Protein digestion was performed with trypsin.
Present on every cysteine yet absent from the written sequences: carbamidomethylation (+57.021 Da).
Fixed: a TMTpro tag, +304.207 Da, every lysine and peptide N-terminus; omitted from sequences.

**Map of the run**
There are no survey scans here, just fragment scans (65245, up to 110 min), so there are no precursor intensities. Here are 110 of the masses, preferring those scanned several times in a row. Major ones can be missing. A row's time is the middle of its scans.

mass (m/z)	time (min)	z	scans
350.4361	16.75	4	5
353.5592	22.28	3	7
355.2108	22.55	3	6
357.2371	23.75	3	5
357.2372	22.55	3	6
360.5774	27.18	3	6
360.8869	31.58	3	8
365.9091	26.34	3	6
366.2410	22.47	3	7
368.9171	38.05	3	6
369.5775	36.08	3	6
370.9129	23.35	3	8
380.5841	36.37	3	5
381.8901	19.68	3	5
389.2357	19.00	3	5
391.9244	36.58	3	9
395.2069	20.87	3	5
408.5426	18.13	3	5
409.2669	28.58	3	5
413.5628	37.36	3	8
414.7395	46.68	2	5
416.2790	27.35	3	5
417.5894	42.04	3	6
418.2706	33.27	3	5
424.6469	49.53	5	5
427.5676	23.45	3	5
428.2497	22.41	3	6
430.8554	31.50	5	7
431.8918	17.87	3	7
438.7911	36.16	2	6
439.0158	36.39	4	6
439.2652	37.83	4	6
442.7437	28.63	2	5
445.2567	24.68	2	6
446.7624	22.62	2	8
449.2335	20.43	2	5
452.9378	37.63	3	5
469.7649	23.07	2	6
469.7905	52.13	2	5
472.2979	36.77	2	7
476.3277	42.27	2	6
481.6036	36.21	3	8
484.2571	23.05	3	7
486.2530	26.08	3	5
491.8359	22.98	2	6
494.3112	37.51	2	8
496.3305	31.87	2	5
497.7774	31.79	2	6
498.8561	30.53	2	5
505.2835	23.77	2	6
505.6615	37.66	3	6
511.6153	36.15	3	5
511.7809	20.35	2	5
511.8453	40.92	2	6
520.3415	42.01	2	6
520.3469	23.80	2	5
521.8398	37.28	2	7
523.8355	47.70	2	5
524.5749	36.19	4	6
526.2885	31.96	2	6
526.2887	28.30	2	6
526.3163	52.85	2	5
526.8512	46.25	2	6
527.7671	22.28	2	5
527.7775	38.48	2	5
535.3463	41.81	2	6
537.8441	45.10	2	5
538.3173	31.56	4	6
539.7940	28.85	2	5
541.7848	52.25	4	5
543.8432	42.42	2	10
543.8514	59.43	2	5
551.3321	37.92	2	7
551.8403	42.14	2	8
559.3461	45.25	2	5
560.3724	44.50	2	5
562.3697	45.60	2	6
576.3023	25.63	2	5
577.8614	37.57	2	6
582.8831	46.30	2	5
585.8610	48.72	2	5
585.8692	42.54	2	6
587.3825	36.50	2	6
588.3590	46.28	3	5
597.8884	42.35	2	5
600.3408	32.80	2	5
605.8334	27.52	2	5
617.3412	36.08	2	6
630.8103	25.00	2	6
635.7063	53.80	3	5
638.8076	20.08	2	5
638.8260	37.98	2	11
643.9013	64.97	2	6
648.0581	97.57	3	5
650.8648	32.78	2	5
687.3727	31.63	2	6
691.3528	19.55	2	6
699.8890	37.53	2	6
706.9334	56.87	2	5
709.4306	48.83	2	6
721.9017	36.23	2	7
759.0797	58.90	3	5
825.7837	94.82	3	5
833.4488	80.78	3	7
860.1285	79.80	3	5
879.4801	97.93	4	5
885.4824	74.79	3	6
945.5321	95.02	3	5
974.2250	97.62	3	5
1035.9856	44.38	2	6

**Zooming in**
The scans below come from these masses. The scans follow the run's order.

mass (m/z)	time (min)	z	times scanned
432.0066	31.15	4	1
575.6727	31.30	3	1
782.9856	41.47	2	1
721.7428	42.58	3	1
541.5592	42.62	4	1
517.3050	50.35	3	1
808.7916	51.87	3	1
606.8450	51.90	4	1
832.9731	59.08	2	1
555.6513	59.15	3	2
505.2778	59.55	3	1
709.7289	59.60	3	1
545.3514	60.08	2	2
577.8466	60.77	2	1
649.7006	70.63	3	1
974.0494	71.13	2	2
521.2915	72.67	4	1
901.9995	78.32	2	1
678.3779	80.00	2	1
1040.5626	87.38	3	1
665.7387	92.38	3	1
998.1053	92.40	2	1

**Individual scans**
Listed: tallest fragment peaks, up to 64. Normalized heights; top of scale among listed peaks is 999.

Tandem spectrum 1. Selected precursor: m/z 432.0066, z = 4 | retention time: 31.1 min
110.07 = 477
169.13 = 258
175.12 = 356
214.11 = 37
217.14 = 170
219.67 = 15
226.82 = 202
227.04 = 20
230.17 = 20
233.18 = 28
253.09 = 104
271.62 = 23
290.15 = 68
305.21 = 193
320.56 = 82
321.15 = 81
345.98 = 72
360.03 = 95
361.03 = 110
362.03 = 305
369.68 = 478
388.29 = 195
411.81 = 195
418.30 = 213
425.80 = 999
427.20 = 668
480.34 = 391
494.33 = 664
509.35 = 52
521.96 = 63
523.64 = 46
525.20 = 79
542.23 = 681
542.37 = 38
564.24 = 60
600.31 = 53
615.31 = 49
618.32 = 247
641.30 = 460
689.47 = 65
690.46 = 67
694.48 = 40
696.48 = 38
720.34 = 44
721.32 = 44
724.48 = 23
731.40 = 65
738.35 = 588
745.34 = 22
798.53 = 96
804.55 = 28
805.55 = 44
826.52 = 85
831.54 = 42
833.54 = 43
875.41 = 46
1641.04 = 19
Interpreted peaks:
425.80 b2++
542.23 y4
427.20 y3
494.33 b3++
738.35 y6
369.68 y6++
110.07 immonium H
641.30 y5
175.12 y1
418.30 b1
305.21 whole tag
253.09 int. DH
321.15 y5++
525.20 y4-NH3
290.15 y2
564.24 int. PVDHD
875.41 y7
721.32 y6-NH3
720.34 y6-H2O
214.11 y3++
271.62 y4++
Sequence: LKHPVDHDR
Probability: 0.99
Close rivals: none

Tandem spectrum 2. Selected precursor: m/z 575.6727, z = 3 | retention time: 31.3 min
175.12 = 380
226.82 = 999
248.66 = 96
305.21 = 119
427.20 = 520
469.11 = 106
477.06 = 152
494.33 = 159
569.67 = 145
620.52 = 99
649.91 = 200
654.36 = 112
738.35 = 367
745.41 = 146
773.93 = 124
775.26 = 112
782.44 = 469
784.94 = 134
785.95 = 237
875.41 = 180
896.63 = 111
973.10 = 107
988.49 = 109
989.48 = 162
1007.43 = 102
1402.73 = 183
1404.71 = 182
The same neutral mass as scan 1, in a different charge state and at about the same time. Recurring here: that scan's b3++, y1, y3, y6 and y7.
Interpreted peaks:
427.20 y3
175.12 y1
738.35 y6
649.91 b6++
875.41 y7
494.33 b3++
569.67 parent-H2O+++
305.21 whole tag
654.36 y8++
Sequence: LKHPVDHDR
Probability: 0.99
Close rivals: none

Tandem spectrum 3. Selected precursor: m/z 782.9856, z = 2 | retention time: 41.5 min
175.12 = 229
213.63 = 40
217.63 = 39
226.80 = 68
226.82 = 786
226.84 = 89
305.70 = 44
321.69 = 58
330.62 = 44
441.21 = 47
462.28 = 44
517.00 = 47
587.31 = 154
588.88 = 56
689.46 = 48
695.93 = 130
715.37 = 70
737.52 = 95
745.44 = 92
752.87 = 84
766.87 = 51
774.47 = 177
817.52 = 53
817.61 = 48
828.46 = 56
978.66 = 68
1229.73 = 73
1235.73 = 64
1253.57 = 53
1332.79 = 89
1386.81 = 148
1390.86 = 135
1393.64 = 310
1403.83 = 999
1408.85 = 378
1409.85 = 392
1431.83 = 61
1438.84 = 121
Interpreted peaks:
175.12 y1
774.47 parent-NH3++
587.31 y5
1390.86 b7
695.93 b7++
737.52 b1
715.37 y6
978.66 b3
588.88 b5++
828.46 y7
Sequence: KIQPTVDR
Probability: 0.98
Close rivals: none

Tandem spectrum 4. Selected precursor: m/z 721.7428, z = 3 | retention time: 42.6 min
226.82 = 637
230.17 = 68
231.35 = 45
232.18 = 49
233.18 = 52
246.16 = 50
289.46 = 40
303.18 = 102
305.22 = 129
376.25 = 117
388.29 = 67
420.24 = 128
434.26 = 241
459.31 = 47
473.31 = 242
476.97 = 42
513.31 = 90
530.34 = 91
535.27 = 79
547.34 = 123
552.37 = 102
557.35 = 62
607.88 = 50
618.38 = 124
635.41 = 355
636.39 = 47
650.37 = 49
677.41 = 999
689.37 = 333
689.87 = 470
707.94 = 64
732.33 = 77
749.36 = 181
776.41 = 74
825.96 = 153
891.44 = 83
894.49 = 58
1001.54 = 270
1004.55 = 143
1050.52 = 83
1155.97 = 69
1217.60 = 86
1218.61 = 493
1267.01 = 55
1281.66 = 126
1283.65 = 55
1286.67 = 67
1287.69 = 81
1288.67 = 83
Interpreted peaks:
1218.61 y11
473.31 b3++
749.36 y6
825.96 y12++
305.22 whole tag
376.25 b1
303.18 y2
513.31 b2
1050.52 y9
732.33 y6-NH3
707.94 b8++
557.35 b5++
894.49 y13++
607.88 b6++
Sequence: AHKPATSLPYGEQR
Probability: 0.99
Close rivals: none

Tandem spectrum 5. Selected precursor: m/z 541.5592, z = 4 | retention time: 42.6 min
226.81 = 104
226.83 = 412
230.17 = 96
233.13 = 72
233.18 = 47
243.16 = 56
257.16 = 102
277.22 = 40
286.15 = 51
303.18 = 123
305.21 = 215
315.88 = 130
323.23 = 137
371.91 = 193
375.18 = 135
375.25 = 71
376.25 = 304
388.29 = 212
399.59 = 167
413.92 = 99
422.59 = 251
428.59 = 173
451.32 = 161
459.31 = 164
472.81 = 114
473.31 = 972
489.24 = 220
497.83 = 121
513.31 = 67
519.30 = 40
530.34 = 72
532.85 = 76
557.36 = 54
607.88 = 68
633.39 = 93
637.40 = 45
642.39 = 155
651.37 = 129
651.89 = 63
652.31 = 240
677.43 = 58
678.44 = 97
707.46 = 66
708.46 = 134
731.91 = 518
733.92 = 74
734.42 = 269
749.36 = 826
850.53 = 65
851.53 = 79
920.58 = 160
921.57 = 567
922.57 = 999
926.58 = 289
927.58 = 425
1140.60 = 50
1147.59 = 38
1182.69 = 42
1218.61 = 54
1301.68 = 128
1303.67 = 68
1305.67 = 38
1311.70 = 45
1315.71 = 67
Same neutral mass as scan 4, at another charge and at about the same time. Recurring here: scan 4's b1, b2, b3++, b5++, b6++, y2, y6 and y11.
Interpreted peaks:
473.31 b3++
749.36 y6
376.25 b1
652.31 y5
489.24 y4
305.21 whole tag
371.91 b5+++
642.39 b7-H2O++
375.18 y6++
315.88 b3+++
303.18 y2
257.16 b2++
607.88 b6++
513.31 b2
1218.61 y11
557.36 b5++
286.15 y2-NH3
Sequence: AHKPATSLPYGEQR
Probability: 0.99
Close rivals: none

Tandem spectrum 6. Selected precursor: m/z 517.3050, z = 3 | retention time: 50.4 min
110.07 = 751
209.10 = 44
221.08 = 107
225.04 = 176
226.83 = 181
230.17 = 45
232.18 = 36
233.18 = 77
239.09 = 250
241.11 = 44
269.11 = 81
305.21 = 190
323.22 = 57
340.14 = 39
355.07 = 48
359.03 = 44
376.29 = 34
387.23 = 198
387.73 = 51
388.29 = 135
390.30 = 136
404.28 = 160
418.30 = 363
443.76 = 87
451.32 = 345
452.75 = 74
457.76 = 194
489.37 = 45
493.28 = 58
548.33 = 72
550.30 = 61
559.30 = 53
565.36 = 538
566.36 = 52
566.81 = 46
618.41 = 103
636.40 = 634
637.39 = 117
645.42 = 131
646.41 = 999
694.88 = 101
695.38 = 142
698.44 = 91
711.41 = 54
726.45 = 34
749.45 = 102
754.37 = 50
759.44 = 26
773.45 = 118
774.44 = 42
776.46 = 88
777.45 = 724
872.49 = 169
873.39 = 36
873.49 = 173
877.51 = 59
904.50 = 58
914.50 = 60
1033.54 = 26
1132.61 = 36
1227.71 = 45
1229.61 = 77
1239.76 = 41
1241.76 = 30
Interpreted peaks:
110.07 immonium H
777.45 b4
636.40 y3
418.30 b1
451.32 y1
387.23 y4++
457.76 b5++
305.21 whole tag
390.30 a1
773.45 y4
749.45 a4
550.30 b7++
914.50 b5
566.81 y7++
1132.61 y7
759.44 b4-H2O
Sequence: LMDLHGQK
Probability: 0.95
Close rivals: none

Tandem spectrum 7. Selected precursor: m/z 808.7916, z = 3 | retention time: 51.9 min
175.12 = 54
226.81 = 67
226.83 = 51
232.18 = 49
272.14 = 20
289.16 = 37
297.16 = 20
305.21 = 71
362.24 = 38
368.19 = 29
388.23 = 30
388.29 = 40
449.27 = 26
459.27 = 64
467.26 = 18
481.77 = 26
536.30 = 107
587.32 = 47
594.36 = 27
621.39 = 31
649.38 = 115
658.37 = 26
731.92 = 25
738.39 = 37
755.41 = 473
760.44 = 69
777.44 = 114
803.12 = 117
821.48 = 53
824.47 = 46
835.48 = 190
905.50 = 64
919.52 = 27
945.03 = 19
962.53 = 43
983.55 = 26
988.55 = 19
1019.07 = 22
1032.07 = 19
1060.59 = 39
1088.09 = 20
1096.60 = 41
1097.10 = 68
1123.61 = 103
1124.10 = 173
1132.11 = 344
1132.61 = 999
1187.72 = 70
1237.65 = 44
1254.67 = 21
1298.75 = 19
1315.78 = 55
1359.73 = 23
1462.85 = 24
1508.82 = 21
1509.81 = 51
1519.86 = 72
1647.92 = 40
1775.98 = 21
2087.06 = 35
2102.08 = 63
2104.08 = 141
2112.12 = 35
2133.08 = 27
Interpreted peaks:
755.41 y7
835.48 b10++
803.12 parent-NH3+++
649.38 b4
777.44 b5
536.30 b3
1519.86 y11
305.21 whole tag
1187.72 y8
760.44 y11++
905.50 b6
459.27 y4
1315.78 y9
175.12 y1
587.32 y5
824.47 y12++
1237.65 b9
962.53 b7
1647.92 y12
362.24 b1
289.16 y2
738.39 y7-NH3
621.39 a4
388.23 y3
368.19 int. PAQA
594.36 y8++
919.52 b12++
983.55 b13++
449.27 b2
731.92 y10++
1462.85 y10
1019.07 b14++
1775.98 y13
272.14 y2-NH3
297.16 int. PAQ
945.03 y14++
1298.75 y9-NH3
988.55 y15++
1032.07 y16++
467.26 int. PAQAV
Sequence: GSSLQQGFQKPAQAVNR
Probability: 0.99
Close rivals: none

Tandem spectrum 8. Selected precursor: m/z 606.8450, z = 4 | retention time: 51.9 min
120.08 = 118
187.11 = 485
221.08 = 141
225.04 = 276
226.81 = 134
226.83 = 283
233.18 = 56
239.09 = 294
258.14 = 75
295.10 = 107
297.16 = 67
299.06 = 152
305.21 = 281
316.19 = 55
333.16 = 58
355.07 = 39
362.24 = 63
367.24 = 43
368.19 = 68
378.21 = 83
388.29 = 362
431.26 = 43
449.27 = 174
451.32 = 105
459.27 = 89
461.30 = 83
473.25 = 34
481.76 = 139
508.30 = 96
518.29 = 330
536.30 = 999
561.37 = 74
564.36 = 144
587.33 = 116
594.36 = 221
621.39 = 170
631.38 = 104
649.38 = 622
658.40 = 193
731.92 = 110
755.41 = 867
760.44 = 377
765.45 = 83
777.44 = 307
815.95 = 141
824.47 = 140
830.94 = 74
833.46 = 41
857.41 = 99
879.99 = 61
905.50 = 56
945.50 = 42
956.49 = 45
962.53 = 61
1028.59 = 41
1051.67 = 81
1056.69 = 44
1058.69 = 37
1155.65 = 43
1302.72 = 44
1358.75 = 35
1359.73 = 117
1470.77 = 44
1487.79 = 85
Same neutral mass as scan 7, at another charge and at about the same time. The peaks in common include scan 7's b7, y4, y5, y7, y8++, y10++, y11++ and y12++.
Interpreted peaks:
536.30 b3
755.41 y7
649.38 b4
760.44 y11++
518.29 b3-H2O
777.44 b5
305.21 whole tag
594.36 y8++
658.40 y9++
449.27 b2
621.39 a4
815.95 y12-NH3++
824.47 y12++
120.08 immonium F
587.33 y5
731.92 y10++
631.38 b4-H2O
508.30 a3
459.27 y4
378.21 y7++
765.45 int. GFQK
561.37 int. QK
368.19 int. PAQA
297.16 int. PAQ
362.24 b1
962.53 b7
879.99 y13-NH3++
333.16 int. QGF
905.50 b6
431.26 b2-H2O
945.50 b7-NH3
Sequence: GSSLQQGFQKPAQAVNR
Probability: 0.99
Close rivals: none

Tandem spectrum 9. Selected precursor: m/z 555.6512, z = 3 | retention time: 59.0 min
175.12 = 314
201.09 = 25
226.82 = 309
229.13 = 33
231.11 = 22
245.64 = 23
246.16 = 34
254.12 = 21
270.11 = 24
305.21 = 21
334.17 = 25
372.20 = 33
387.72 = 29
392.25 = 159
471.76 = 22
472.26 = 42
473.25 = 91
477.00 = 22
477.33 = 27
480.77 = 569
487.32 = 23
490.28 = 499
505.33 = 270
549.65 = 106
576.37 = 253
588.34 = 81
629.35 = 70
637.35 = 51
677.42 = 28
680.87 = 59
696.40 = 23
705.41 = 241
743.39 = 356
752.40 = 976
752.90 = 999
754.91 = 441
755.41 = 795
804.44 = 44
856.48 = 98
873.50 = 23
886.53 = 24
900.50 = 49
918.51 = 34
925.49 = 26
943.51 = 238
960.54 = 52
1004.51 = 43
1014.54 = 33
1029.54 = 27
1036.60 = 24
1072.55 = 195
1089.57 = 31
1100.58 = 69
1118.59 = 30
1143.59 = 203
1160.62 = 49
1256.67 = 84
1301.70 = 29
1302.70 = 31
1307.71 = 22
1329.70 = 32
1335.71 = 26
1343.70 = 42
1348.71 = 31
Interpreted peaks:
480.77 y8++
490.28 y4
743.39 y6-NH3
175.12 y1
505.33 b2
576.37 b3
705.41 b4
943.51 y8-NH3
1143.59 y10-NH3
1072.55 y9-NH3
392.25 b1
549.65 parent-H2O+++
856.48 y7-NH3
473.25 y4-NH3
1256.67 y11-NH3
588.34 b8++
629.35 y5-NH3
960.54 y8
637.35 y11++
1160.62 y10
472.26 y8-NH3++
246.16 y2
372.20 y6-NH3++
229.13 y2-NH3
1089.57 y9
677.42 a4
477.33 a2
201.09 int. AE
487.32 b2-H2O
245.64 y4++
873.50 y7
471.76 y8-H2O++
305.21 whole tag
Sequence: SIAESLNRPFAR
Probability: 0.99
Close rivals: none

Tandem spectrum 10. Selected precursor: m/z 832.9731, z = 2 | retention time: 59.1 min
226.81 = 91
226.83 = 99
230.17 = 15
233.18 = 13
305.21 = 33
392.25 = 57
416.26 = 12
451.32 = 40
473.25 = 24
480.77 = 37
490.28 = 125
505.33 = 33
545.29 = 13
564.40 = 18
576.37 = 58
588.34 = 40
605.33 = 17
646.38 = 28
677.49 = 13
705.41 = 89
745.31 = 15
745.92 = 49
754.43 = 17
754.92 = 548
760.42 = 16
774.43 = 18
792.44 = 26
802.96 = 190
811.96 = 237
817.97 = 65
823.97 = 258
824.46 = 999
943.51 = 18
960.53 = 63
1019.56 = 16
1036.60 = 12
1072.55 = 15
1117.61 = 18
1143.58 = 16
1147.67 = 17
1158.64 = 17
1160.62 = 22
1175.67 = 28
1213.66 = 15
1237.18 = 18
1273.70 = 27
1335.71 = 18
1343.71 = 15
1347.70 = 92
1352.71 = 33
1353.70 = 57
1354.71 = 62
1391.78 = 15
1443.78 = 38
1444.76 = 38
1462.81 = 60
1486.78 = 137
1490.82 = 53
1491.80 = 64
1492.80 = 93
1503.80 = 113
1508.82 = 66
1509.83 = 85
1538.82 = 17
Same neutral mass as scan 9, in a different charge state and at about the same time. The peaks in common include that scan's b2, b3, b4, b8++, y4, y8, y8++ and y10.
Interpreted peaks:
824.46 parent-NH3++
823.97 parent-H2O++
490.28 y4
705.41 b4
960.53 y8
576.37 b3
392.25 b1
1490.82 b11
745.92 b11++
588.34 b8++
480.77 y8++
305.21 whole tag
505.33 b2
1175.67 b8
646.38 y5
1273.70 y11
792.44 b5
473.25 y4-NH3
1160.62 y10
943.51 y8-NH3
774.43 b5-H2O
1147.67 a8
1158.64 b8-NH3
1019.56 b7
1143.58 y10-NH3
760.42 y6
1072.55 y9-NH3
545.29 y9++
Sequence: SIAESLNRPFAR
Probability: 0.99
Close rivals: none

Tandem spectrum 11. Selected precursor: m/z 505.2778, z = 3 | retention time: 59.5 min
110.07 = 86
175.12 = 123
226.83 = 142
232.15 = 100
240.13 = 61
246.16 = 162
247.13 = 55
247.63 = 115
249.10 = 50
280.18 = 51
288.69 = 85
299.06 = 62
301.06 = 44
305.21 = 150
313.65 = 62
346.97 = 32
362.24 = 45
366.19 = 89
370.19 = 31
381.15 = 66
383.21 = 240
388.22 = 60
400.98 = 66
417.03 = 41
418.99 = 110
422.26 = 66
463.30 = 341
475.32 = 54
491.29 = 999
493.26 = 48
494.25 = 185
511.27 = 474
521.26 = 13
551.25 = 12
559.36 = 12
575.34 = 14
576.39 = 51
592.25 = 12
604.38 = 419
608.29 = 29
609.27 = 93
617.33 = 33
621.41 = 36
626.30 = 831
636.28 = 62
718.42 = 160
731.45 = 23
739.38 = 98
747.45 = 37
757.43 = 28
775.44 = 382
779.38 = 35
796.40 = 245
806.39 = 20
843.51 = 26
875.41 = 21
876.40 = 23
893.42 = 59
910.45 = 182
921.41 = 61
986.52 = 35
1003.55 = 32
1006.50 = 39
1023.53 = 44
Interpreted peaks:
491.29 b1
626.30 y5
511.27 y4
604.38 b2
775.44 b4
463.30 a1
796.40 y7
383.21 y3
494.25 y4-NH3
910.45 y8
246.16 y2
718.42 b3
305.21 whole tag
175.12 y1
247.63 y4-NH3++
739.38 y6
609.27 y5-NH3
366.19 y3-NH3
110.07 immonium H
381.15 int. DQH
313.65 y5++
893.42 y8-NH3
493.26 y4-H2O
1023.53 y9
1006.50 y9-NH3
747.45 a4
986.52 b6-NH3
779.38 y7-NH3
1003.55 b6
370.19 y6++
608.29 y5-H2O
757.43 b4-H2O
Sequence: WLNGIDQHAR
Probability: 0.99
Close rivals: none

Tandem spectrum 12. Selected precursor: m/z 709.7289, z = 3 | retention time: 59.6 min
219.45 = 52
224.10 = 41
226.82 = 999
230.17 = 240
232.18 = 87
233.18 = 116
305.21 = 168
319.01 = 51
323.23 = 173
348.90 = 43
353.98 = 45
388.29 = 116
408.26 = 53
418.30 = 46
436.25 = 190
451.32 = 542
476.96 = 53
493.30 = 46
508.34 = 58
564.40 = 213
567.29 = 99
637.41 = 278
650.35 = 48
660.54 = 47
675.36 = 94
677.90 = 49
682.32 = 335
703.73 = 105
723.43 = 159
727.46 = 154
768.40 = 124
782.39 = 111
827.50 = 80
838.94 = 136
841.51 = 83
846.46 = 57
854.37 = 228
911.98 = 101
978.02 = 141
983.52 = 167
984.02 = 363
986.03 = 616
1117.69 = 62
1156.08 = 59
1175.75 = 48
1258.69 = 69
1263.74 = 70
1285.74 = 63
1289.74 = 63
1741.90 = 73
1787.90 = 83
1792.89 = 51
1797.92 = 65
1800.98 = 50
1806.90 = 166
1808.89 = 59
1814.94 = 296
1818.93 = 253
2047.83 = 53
Interpreted peaks:
451.32 y1
682.32 b3
637.41 y5++
854.37 b5
564.40 y2
436.25 b1
305.21 whole tag
723.43 y7++
727.46 y3
838.94 b9++
782.39 b8++
703.73 parent-H2O+++
567.29 b2
841.51 y4
846.46 y9++
408.26 a1
Sequence: MMDGDKNYIK
Probability: 0.99
Close rivals: none

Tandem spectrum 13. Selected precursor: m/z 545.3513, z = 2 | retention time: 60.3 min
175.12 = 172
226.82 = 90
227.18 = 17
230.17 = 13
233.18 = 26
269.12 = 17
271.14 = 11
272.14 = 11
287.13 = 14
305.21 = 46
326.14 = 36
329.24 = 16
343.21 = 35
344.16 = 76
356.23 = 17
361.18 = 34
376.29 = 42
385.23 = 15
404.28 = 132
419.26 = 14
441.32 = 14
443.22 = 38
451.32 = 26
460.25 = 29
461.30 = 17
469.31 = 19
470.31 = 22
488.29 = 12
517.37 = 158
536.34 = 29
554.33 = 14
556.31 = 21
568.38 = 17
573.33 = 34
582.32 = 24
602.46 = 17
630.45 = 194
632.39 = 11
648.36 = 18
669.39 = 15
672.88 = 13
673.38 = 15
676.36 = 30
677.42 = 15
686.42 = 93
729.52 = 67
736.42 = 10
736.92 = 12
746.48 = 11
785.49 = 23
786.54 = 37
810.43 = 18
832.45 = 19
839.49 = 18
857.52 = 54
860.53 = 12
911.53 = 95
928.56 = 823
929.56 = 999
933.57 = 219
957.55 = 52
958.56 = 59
Interpreted peaks:
630.45 b3
175.12 y1
517.37 b2
404.28 b1
686.42 y6
344.16 y3-NH3
729.52 b4
305.21 whole tag
376.29 a1
443.22 y4-NH3
786.54 b5
361.18 y3
573.33 y5
536.34 parent-H2O++
460.25 y4
556.31 y5-NH3
602.46 a3
669.39 y6-NH3
287.13 y2-NH3
Sequence: VILVGER
Probability: 0.99
Close rivals: none

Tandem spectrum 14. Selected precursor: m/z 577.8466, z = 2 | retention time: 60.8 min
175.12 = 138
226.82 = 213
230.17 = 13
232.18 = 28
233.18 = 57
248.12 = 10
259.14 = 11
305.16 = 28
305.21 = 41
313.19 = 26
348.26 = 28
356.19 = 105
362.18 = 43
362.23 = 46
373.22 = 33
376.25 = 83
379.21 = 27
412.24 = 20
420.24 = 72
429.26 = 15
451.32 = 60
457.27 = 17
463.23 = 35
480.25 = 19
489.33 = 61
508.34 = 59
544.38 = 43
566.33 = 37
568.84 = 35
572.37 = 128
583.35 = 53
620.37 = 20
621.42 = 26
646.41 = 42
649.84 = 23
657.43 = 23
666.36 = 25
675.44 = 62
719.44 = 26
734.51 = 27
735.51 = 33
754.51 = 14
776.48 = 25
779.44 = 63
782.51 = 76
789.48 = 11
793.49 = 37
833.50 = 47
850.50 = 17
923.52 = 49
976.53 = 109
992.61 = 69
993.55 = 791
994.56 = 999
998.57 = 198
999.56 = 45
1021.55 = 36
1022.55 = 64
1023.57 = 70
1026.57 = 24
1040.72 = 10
Interpreted peaks:
175.12 y1
376.25 b1
779.44 y7
675.44 b4
489.33 b2
833.50 b6
362.18 y3-NH3
305.21 whole tag
463.23 y4-NH3
568.84 parent-H2O++
305.16 y2-NH3
348.26 a1
379.21 y3
776.48 b5
666.36 y6
657.43 b4-H2O
480.25 y4
Sequence: AISVTGFR
Probability: 0.99
Close rivals: none
Probably mixed in: GPIPLPTR, charge 2, m/z 577.86; its peaks: y3 373.22, b3 572.37, y5 583.35, b5 782.51, y7 793.49

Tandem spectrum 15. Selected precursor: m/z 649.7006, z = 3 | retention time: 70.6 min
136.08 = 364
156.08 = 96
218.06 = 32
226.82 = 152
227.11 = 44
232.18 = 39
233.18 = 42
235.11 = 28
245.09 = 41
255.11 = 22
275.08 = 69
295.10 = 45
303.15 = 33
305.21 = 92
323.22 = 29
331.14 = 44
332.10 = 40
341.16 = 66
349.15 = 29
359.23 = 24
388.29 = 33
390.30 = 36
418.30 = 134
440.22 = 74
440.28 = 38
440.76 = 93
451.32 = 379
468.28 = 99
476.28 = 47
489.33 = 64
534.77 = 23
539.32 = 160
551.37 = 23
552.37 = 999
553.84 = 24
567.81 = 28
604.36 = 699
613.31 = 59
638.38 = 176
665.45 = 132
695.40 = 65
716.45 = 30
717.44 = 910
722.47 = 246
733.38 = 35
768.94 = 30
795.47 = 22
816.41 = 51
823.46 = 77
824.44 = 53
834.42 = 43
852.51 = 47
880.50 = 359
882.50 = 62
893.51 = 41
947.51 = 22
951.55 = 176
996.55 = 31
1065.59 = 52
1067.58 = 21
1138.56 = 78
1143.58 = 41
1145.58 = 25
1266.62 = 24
Interpreted peaks:
552.37 y2
717.44 b4
604.36 b3
451.32 y1
136.08 immonium Y
880.50 b5
722.47 y4
951.55 b6
418.30 b1
665.45 y3
305.21 whole tag
275.08 int. NC
489.33 b2
882.50 y5
1065.59 b7
852.51 a5
331.14 int. CGI
332.10 int. NCG
390.30 a1
218.06 int. CG
996.55 y6
349.15 int. YAN
235.11 int. YA
1067.58 y7
Sequence: IADIYANCGITK
Probability: 0.99
Close rivals: none
Probably mixed in: YAVGQGPM(+15.99)WVVVNAH, charge 3, m/z 650.01; its peaks: y1 156.08, y2 227.11, y3 341.16, y4 440.22, b2 539.32, b3 638.38, b4 695.40, b5 823.46, y7 824.44

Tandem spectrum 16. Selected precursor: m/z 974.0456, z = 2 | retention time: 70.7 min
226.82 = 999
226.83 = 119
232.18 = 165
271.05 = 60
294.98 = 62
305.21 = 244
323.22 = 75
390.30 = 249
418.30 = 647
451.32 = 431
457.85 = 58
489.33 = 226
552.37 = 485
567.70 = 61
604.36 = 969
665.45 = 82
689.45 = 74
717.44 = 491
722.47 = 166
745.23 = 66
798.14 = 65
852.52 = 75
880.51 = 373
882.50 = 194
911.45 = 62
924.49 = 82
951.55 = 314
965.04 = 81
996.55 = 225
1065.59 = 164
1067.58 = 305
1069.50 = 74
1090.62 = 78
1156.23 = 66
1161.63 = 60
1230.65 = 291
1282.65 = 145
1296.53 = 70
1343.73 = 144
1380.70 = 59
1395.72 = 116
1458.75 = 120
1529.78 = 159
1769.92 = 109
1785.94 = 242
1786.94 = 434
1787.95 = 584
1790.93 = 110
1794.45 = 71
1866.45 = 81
The same neutral mass as scan 15, at another charge and at about the same time. Shared peaks include scan 15's b7, y1, y2, y3, y4, y5, y6 and y7.
Interpreted peaks:
604.36 b3
418.30 b1
717.44 b4
552.37 y2
451.32 y1
880.51 b5
951.55 b6
1067.58 y7
1230.65 y8
390.30 a1
305.21 whole tag
489.33 b2
996.55 y6
882.50 y5
722.47 y4
1065.59 b7
1529.78 y11
1282.65 b9
1343.73 y9
1458.75 y10
1395.72 b10
665.45 y3
965.04 parent-H2O++
689.45 a4
Sequence: IADIYANCGITK
Probability: 0.99
Close rivals: none

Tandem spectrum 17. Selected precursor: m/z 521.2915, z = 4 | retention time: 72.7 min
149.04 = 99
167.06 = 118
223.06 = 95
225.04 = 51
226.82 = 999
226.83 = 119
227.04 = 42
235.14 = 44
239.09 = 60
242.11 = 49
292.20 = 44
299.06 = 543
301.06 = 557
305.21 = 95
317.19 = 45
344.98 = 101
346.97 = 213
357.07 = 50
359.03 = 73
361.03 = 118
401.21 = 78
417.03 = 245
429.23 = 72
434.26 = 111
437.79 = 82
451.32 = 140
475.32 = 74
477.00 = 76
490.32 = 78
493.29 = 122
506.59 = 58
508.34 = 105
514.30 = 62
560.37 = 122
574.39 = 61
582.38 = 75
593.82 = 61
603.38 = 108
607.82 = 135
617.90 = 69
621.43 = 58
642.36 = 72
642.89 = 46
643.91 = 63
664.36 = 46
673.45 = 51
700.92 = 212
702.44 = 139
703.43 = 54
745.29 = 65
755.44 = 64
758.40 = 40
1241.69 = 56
Interpreted peaks:
607.82 b8++
305.21 whole tag
401.21 y3
642.36 y5
755.44 y6
514.30 y4
664.36 b9++
Sequence: GMDALREHLLQLPER
Probability: 0.85
Close rivals: none

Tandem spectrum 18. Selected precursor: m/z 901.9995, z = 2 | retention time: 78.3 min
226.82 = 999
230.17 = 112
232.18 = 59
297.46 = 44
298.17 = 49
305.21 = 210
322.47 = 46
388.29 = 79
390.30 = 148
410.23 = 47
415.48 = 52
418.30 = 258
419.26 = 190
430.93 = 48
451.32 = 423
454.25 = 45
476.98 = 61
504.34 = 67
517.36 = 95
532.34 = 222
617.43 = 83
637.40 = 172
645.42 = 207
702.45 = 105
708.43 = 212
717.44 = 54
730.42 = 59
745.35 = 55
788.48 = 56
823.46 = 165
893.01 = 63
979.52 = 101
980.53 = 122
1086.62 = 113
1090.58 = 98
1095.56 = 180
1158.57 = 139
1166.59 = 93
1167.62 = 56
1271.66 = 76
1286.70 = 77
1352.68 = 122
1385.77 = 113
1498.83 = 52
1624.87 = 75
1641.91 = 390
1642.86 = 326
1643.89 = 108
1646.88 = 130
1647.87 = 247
Interpreted peaks: no ion series assigned
Sequence: unknown
Some peaks fit a peptide that may have been co-isolated: LVAEAALTGAGTGVIR, charge 2, m/z 902.04; its peaks: b2 517.36, y8 730.42, b5 788.48, y12 1086.62, y14 1286.70, y15 1385.77

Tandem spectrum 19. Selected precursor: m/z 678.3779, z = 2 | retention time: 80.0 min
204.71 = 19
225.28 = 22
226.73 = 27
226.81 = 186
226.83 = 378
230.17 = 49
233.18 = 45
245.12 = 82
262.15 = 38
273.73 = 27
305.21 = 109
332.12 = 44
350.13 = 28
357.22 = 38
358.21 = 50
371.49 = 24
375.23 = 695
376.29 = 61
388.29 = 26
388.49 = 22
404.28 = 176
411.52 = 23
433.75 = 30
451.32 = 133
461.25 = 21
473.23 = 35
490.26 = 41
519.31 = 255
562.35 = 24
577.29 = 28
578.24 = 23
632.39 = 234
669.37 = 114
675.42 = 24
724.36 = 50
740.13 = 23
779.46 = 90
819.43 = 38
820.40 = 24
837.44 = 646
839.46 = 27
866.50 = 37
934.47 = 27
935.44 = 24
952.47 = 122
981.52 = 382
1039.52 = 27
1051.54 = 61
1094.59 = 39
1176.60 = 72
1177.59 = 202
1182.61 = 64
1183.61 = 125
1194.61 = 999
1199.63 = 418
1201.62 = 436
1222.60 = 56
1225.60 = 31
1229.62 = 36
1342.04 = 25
Interpreted peaks:
375.23 y3
837.44 y7
981.52 b6
519.31 b2
632.39 b3
404.28 b1
952.47 y8
669.37 parent-H2O++
305.21 whole tag
779.46 b4
245.12 y2-NH3
376.29 a1
724.36 y6
358.21 y3-NH3
332.12 int. FSD-H2O
490.26 y4
1094.59 b7
819.43 y7-H2O
262.15 y2
357.22 y3-H2O
866.50 b5
473.23 y4-NH3
350.13 int. FSD
577.29 y5
934.47 y8-H2O
935.44 y8-NH3
Sequence: VDLFSDLSR
Probability: 0.99
Close rivals: none

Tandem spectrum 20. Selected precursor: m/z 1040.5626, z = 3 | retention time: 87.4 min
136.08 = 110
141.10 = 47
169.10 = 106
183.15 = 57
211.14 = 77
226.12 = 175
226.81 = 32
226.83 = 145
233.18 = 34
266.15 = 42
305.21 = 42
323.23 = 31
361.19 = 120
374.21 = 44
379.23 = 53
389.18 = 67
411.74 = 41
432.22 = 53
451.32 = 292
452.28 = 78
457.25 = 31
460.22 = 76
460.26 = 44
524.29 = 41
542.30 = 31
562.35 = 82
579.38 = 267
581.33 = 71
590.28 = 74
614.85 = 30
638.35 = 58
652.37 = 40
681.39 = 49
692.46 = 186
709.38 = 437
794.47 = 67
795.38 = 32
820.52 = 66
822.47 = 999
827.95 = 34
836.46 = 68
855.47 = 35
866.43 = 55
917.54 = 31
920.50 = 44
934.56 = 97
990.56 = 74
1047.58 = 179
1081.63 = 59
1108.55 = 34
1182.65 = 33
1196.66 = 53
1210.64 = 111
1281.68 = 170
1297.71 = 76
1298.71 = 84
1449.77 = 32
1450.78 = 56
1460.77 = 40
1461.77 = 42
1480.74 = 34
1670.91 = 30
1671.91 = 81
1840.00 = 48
Interpreted peaks:
822.47 b5
709.38 b4
451.32 y1
579.38 y2
692.46 y3
1047.58 b8
226.12 int. PAG
1281.68 b10
1210.64 b9
136.08 immonium Y
169.10 int. PA
934.56 y5
1298.71 y8 M+1
562.35 y2-NH3
452.28 b1
211.14 int. LP
1297.71 y8
460.22 int. PAGYA
990.56 b7
590.28 int. PLYTD
581.33 b2
389.18 int. PAGY
794.47 a5
820.52 y4
1081.63 y6
638.35 b3
183.15 int. LP-CO
1450.78 b12 M+1
1196.66 y7
379.23 int. PAPL
681.39 a4
141.10 int. PA-CO
374.21 int. PLY
266.15 int. PAP
305.21 whole tag
1461.77 y9 M+1
1460.77 y9
1182.65 a9
1449.77 b12
917.54 y5-NH3
542.30 int. PAPLY
1670.91 y11
Sequence: FEGALPAGYAPAPLYTDFNQLQK
Probability: 0.99
Close rivals: none

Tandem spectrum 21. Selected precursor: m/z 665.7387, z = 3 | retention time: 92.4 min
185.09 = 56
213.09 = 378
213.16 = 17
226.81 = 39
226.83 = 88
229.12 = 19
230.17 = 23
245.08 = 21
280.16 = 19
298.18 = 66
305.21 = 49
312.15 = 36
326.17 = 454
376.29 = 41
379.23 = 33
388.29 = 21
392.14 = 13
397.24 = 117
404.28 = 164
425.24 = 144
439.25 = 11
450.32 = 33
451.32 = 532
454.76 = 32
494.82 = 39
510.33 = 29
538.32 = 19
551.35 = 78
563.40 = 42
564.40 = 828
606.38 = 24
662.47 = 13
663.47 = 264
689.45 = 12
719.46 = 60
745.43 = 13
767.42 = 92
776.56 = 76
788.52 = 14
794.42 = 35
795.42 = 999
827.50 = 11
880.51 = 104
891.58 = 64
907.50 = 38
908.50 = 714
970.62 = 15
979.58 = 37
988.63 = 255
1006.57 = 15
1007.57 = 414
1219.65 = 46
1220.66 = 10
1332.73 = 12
Interpreted peaks:
795.42 b4
564.40 y2
908.50 b5
451.32 y1
326.17 int. PDL
1007.57 b6
213.09 int. PD
663.47 y3
988.63 y6
404.28 b1
425.24 int. IVPD
880.51 a5
767.42 a4
551.35 b2
776.56 y4
891.58 y5
185.09 int. PD-CO
305.21 whole tag
1219.65 b8
376.29 a1
494.82 y6++
979.58 a6
312.15 int. VPD
245.08 int. DE
538.32 int. PDLVL
229.12 int. DL
213.16 int. IV
970.62 y6-H2O
392.14 int. FDE
1332.73 b9
439.25 int. EIVP
Sequence: VFDEIVPDLVLK
Probability: 0.99
Close rivals: none

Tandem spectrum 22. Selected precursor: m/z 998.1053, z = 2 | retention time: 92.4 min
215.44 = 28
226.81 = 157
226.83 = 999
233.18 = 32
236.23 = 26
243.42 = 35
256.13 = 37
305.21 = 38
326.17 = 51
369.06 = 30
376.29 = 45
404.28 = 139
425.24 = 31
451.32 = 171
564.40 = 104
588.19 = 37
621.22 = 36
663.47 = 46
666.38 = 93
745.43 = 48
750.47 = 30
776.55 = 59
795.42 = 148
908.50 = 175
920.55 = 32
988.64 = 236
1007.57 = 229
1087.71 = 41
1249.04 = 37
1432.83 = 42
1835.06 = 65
Same neutral mass as scan 21, at another charge and at about the same time. The peaks in common include that scan's b4, b5, b6, y1, y2, y3, y4 and y6.
Interpreted peaks:
988.64 y6
1007.57 b6
908.50 b5
451.32 y1
795.42 b4
404.28 b1
564.40 y2
666.38 b3
776.55 y4
326.17 int. PDL
663.47 y3
376.29 a1
1087.71 y7
305.21 whole tag
425.24 int. IVPD
Sequence: VFDEIVPDLVLK
Probability: 0.99
Close rivals: none

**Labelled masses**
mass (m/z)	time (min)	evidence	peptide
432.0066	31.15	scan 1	LKHPVDHDR
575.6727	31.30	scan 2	LKHPVDHDR
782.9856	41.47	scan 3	KIQPTVDR
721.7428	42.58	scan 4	AHKPATSLPYGEQR
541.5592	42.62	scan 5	AHKPATSLPYGEQR
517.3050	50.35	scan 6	LMDLHGQK
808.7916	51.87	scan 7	GSSLQQGFQKPAQAVNR
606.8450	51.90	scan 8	GSSLQQGFQKPAQAVNR
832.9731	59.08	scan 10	SIAESLNRPFAR
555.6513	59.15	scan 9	SIAESLNRPFAR
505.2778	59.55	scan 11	WLNGIDQHAR
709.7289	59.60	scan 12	MMDGDKNYIK
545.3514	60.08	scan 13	VILVGER
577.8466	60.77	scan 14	AISVTGFR
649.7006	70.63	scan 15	IADIYANCGITK
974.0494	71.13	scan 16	IADIYANCGITK
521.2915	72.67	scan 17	GMDALREHLLQLPER
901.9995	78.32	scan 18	no label
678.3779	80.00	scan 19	VDLFSDLSR
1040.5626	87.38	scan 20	FEGALPAGYAPAPLYTDFNQLQK
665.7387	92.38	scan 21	VFDEIVPDLVLK
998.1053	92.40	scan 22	VFDEIVPDLVLK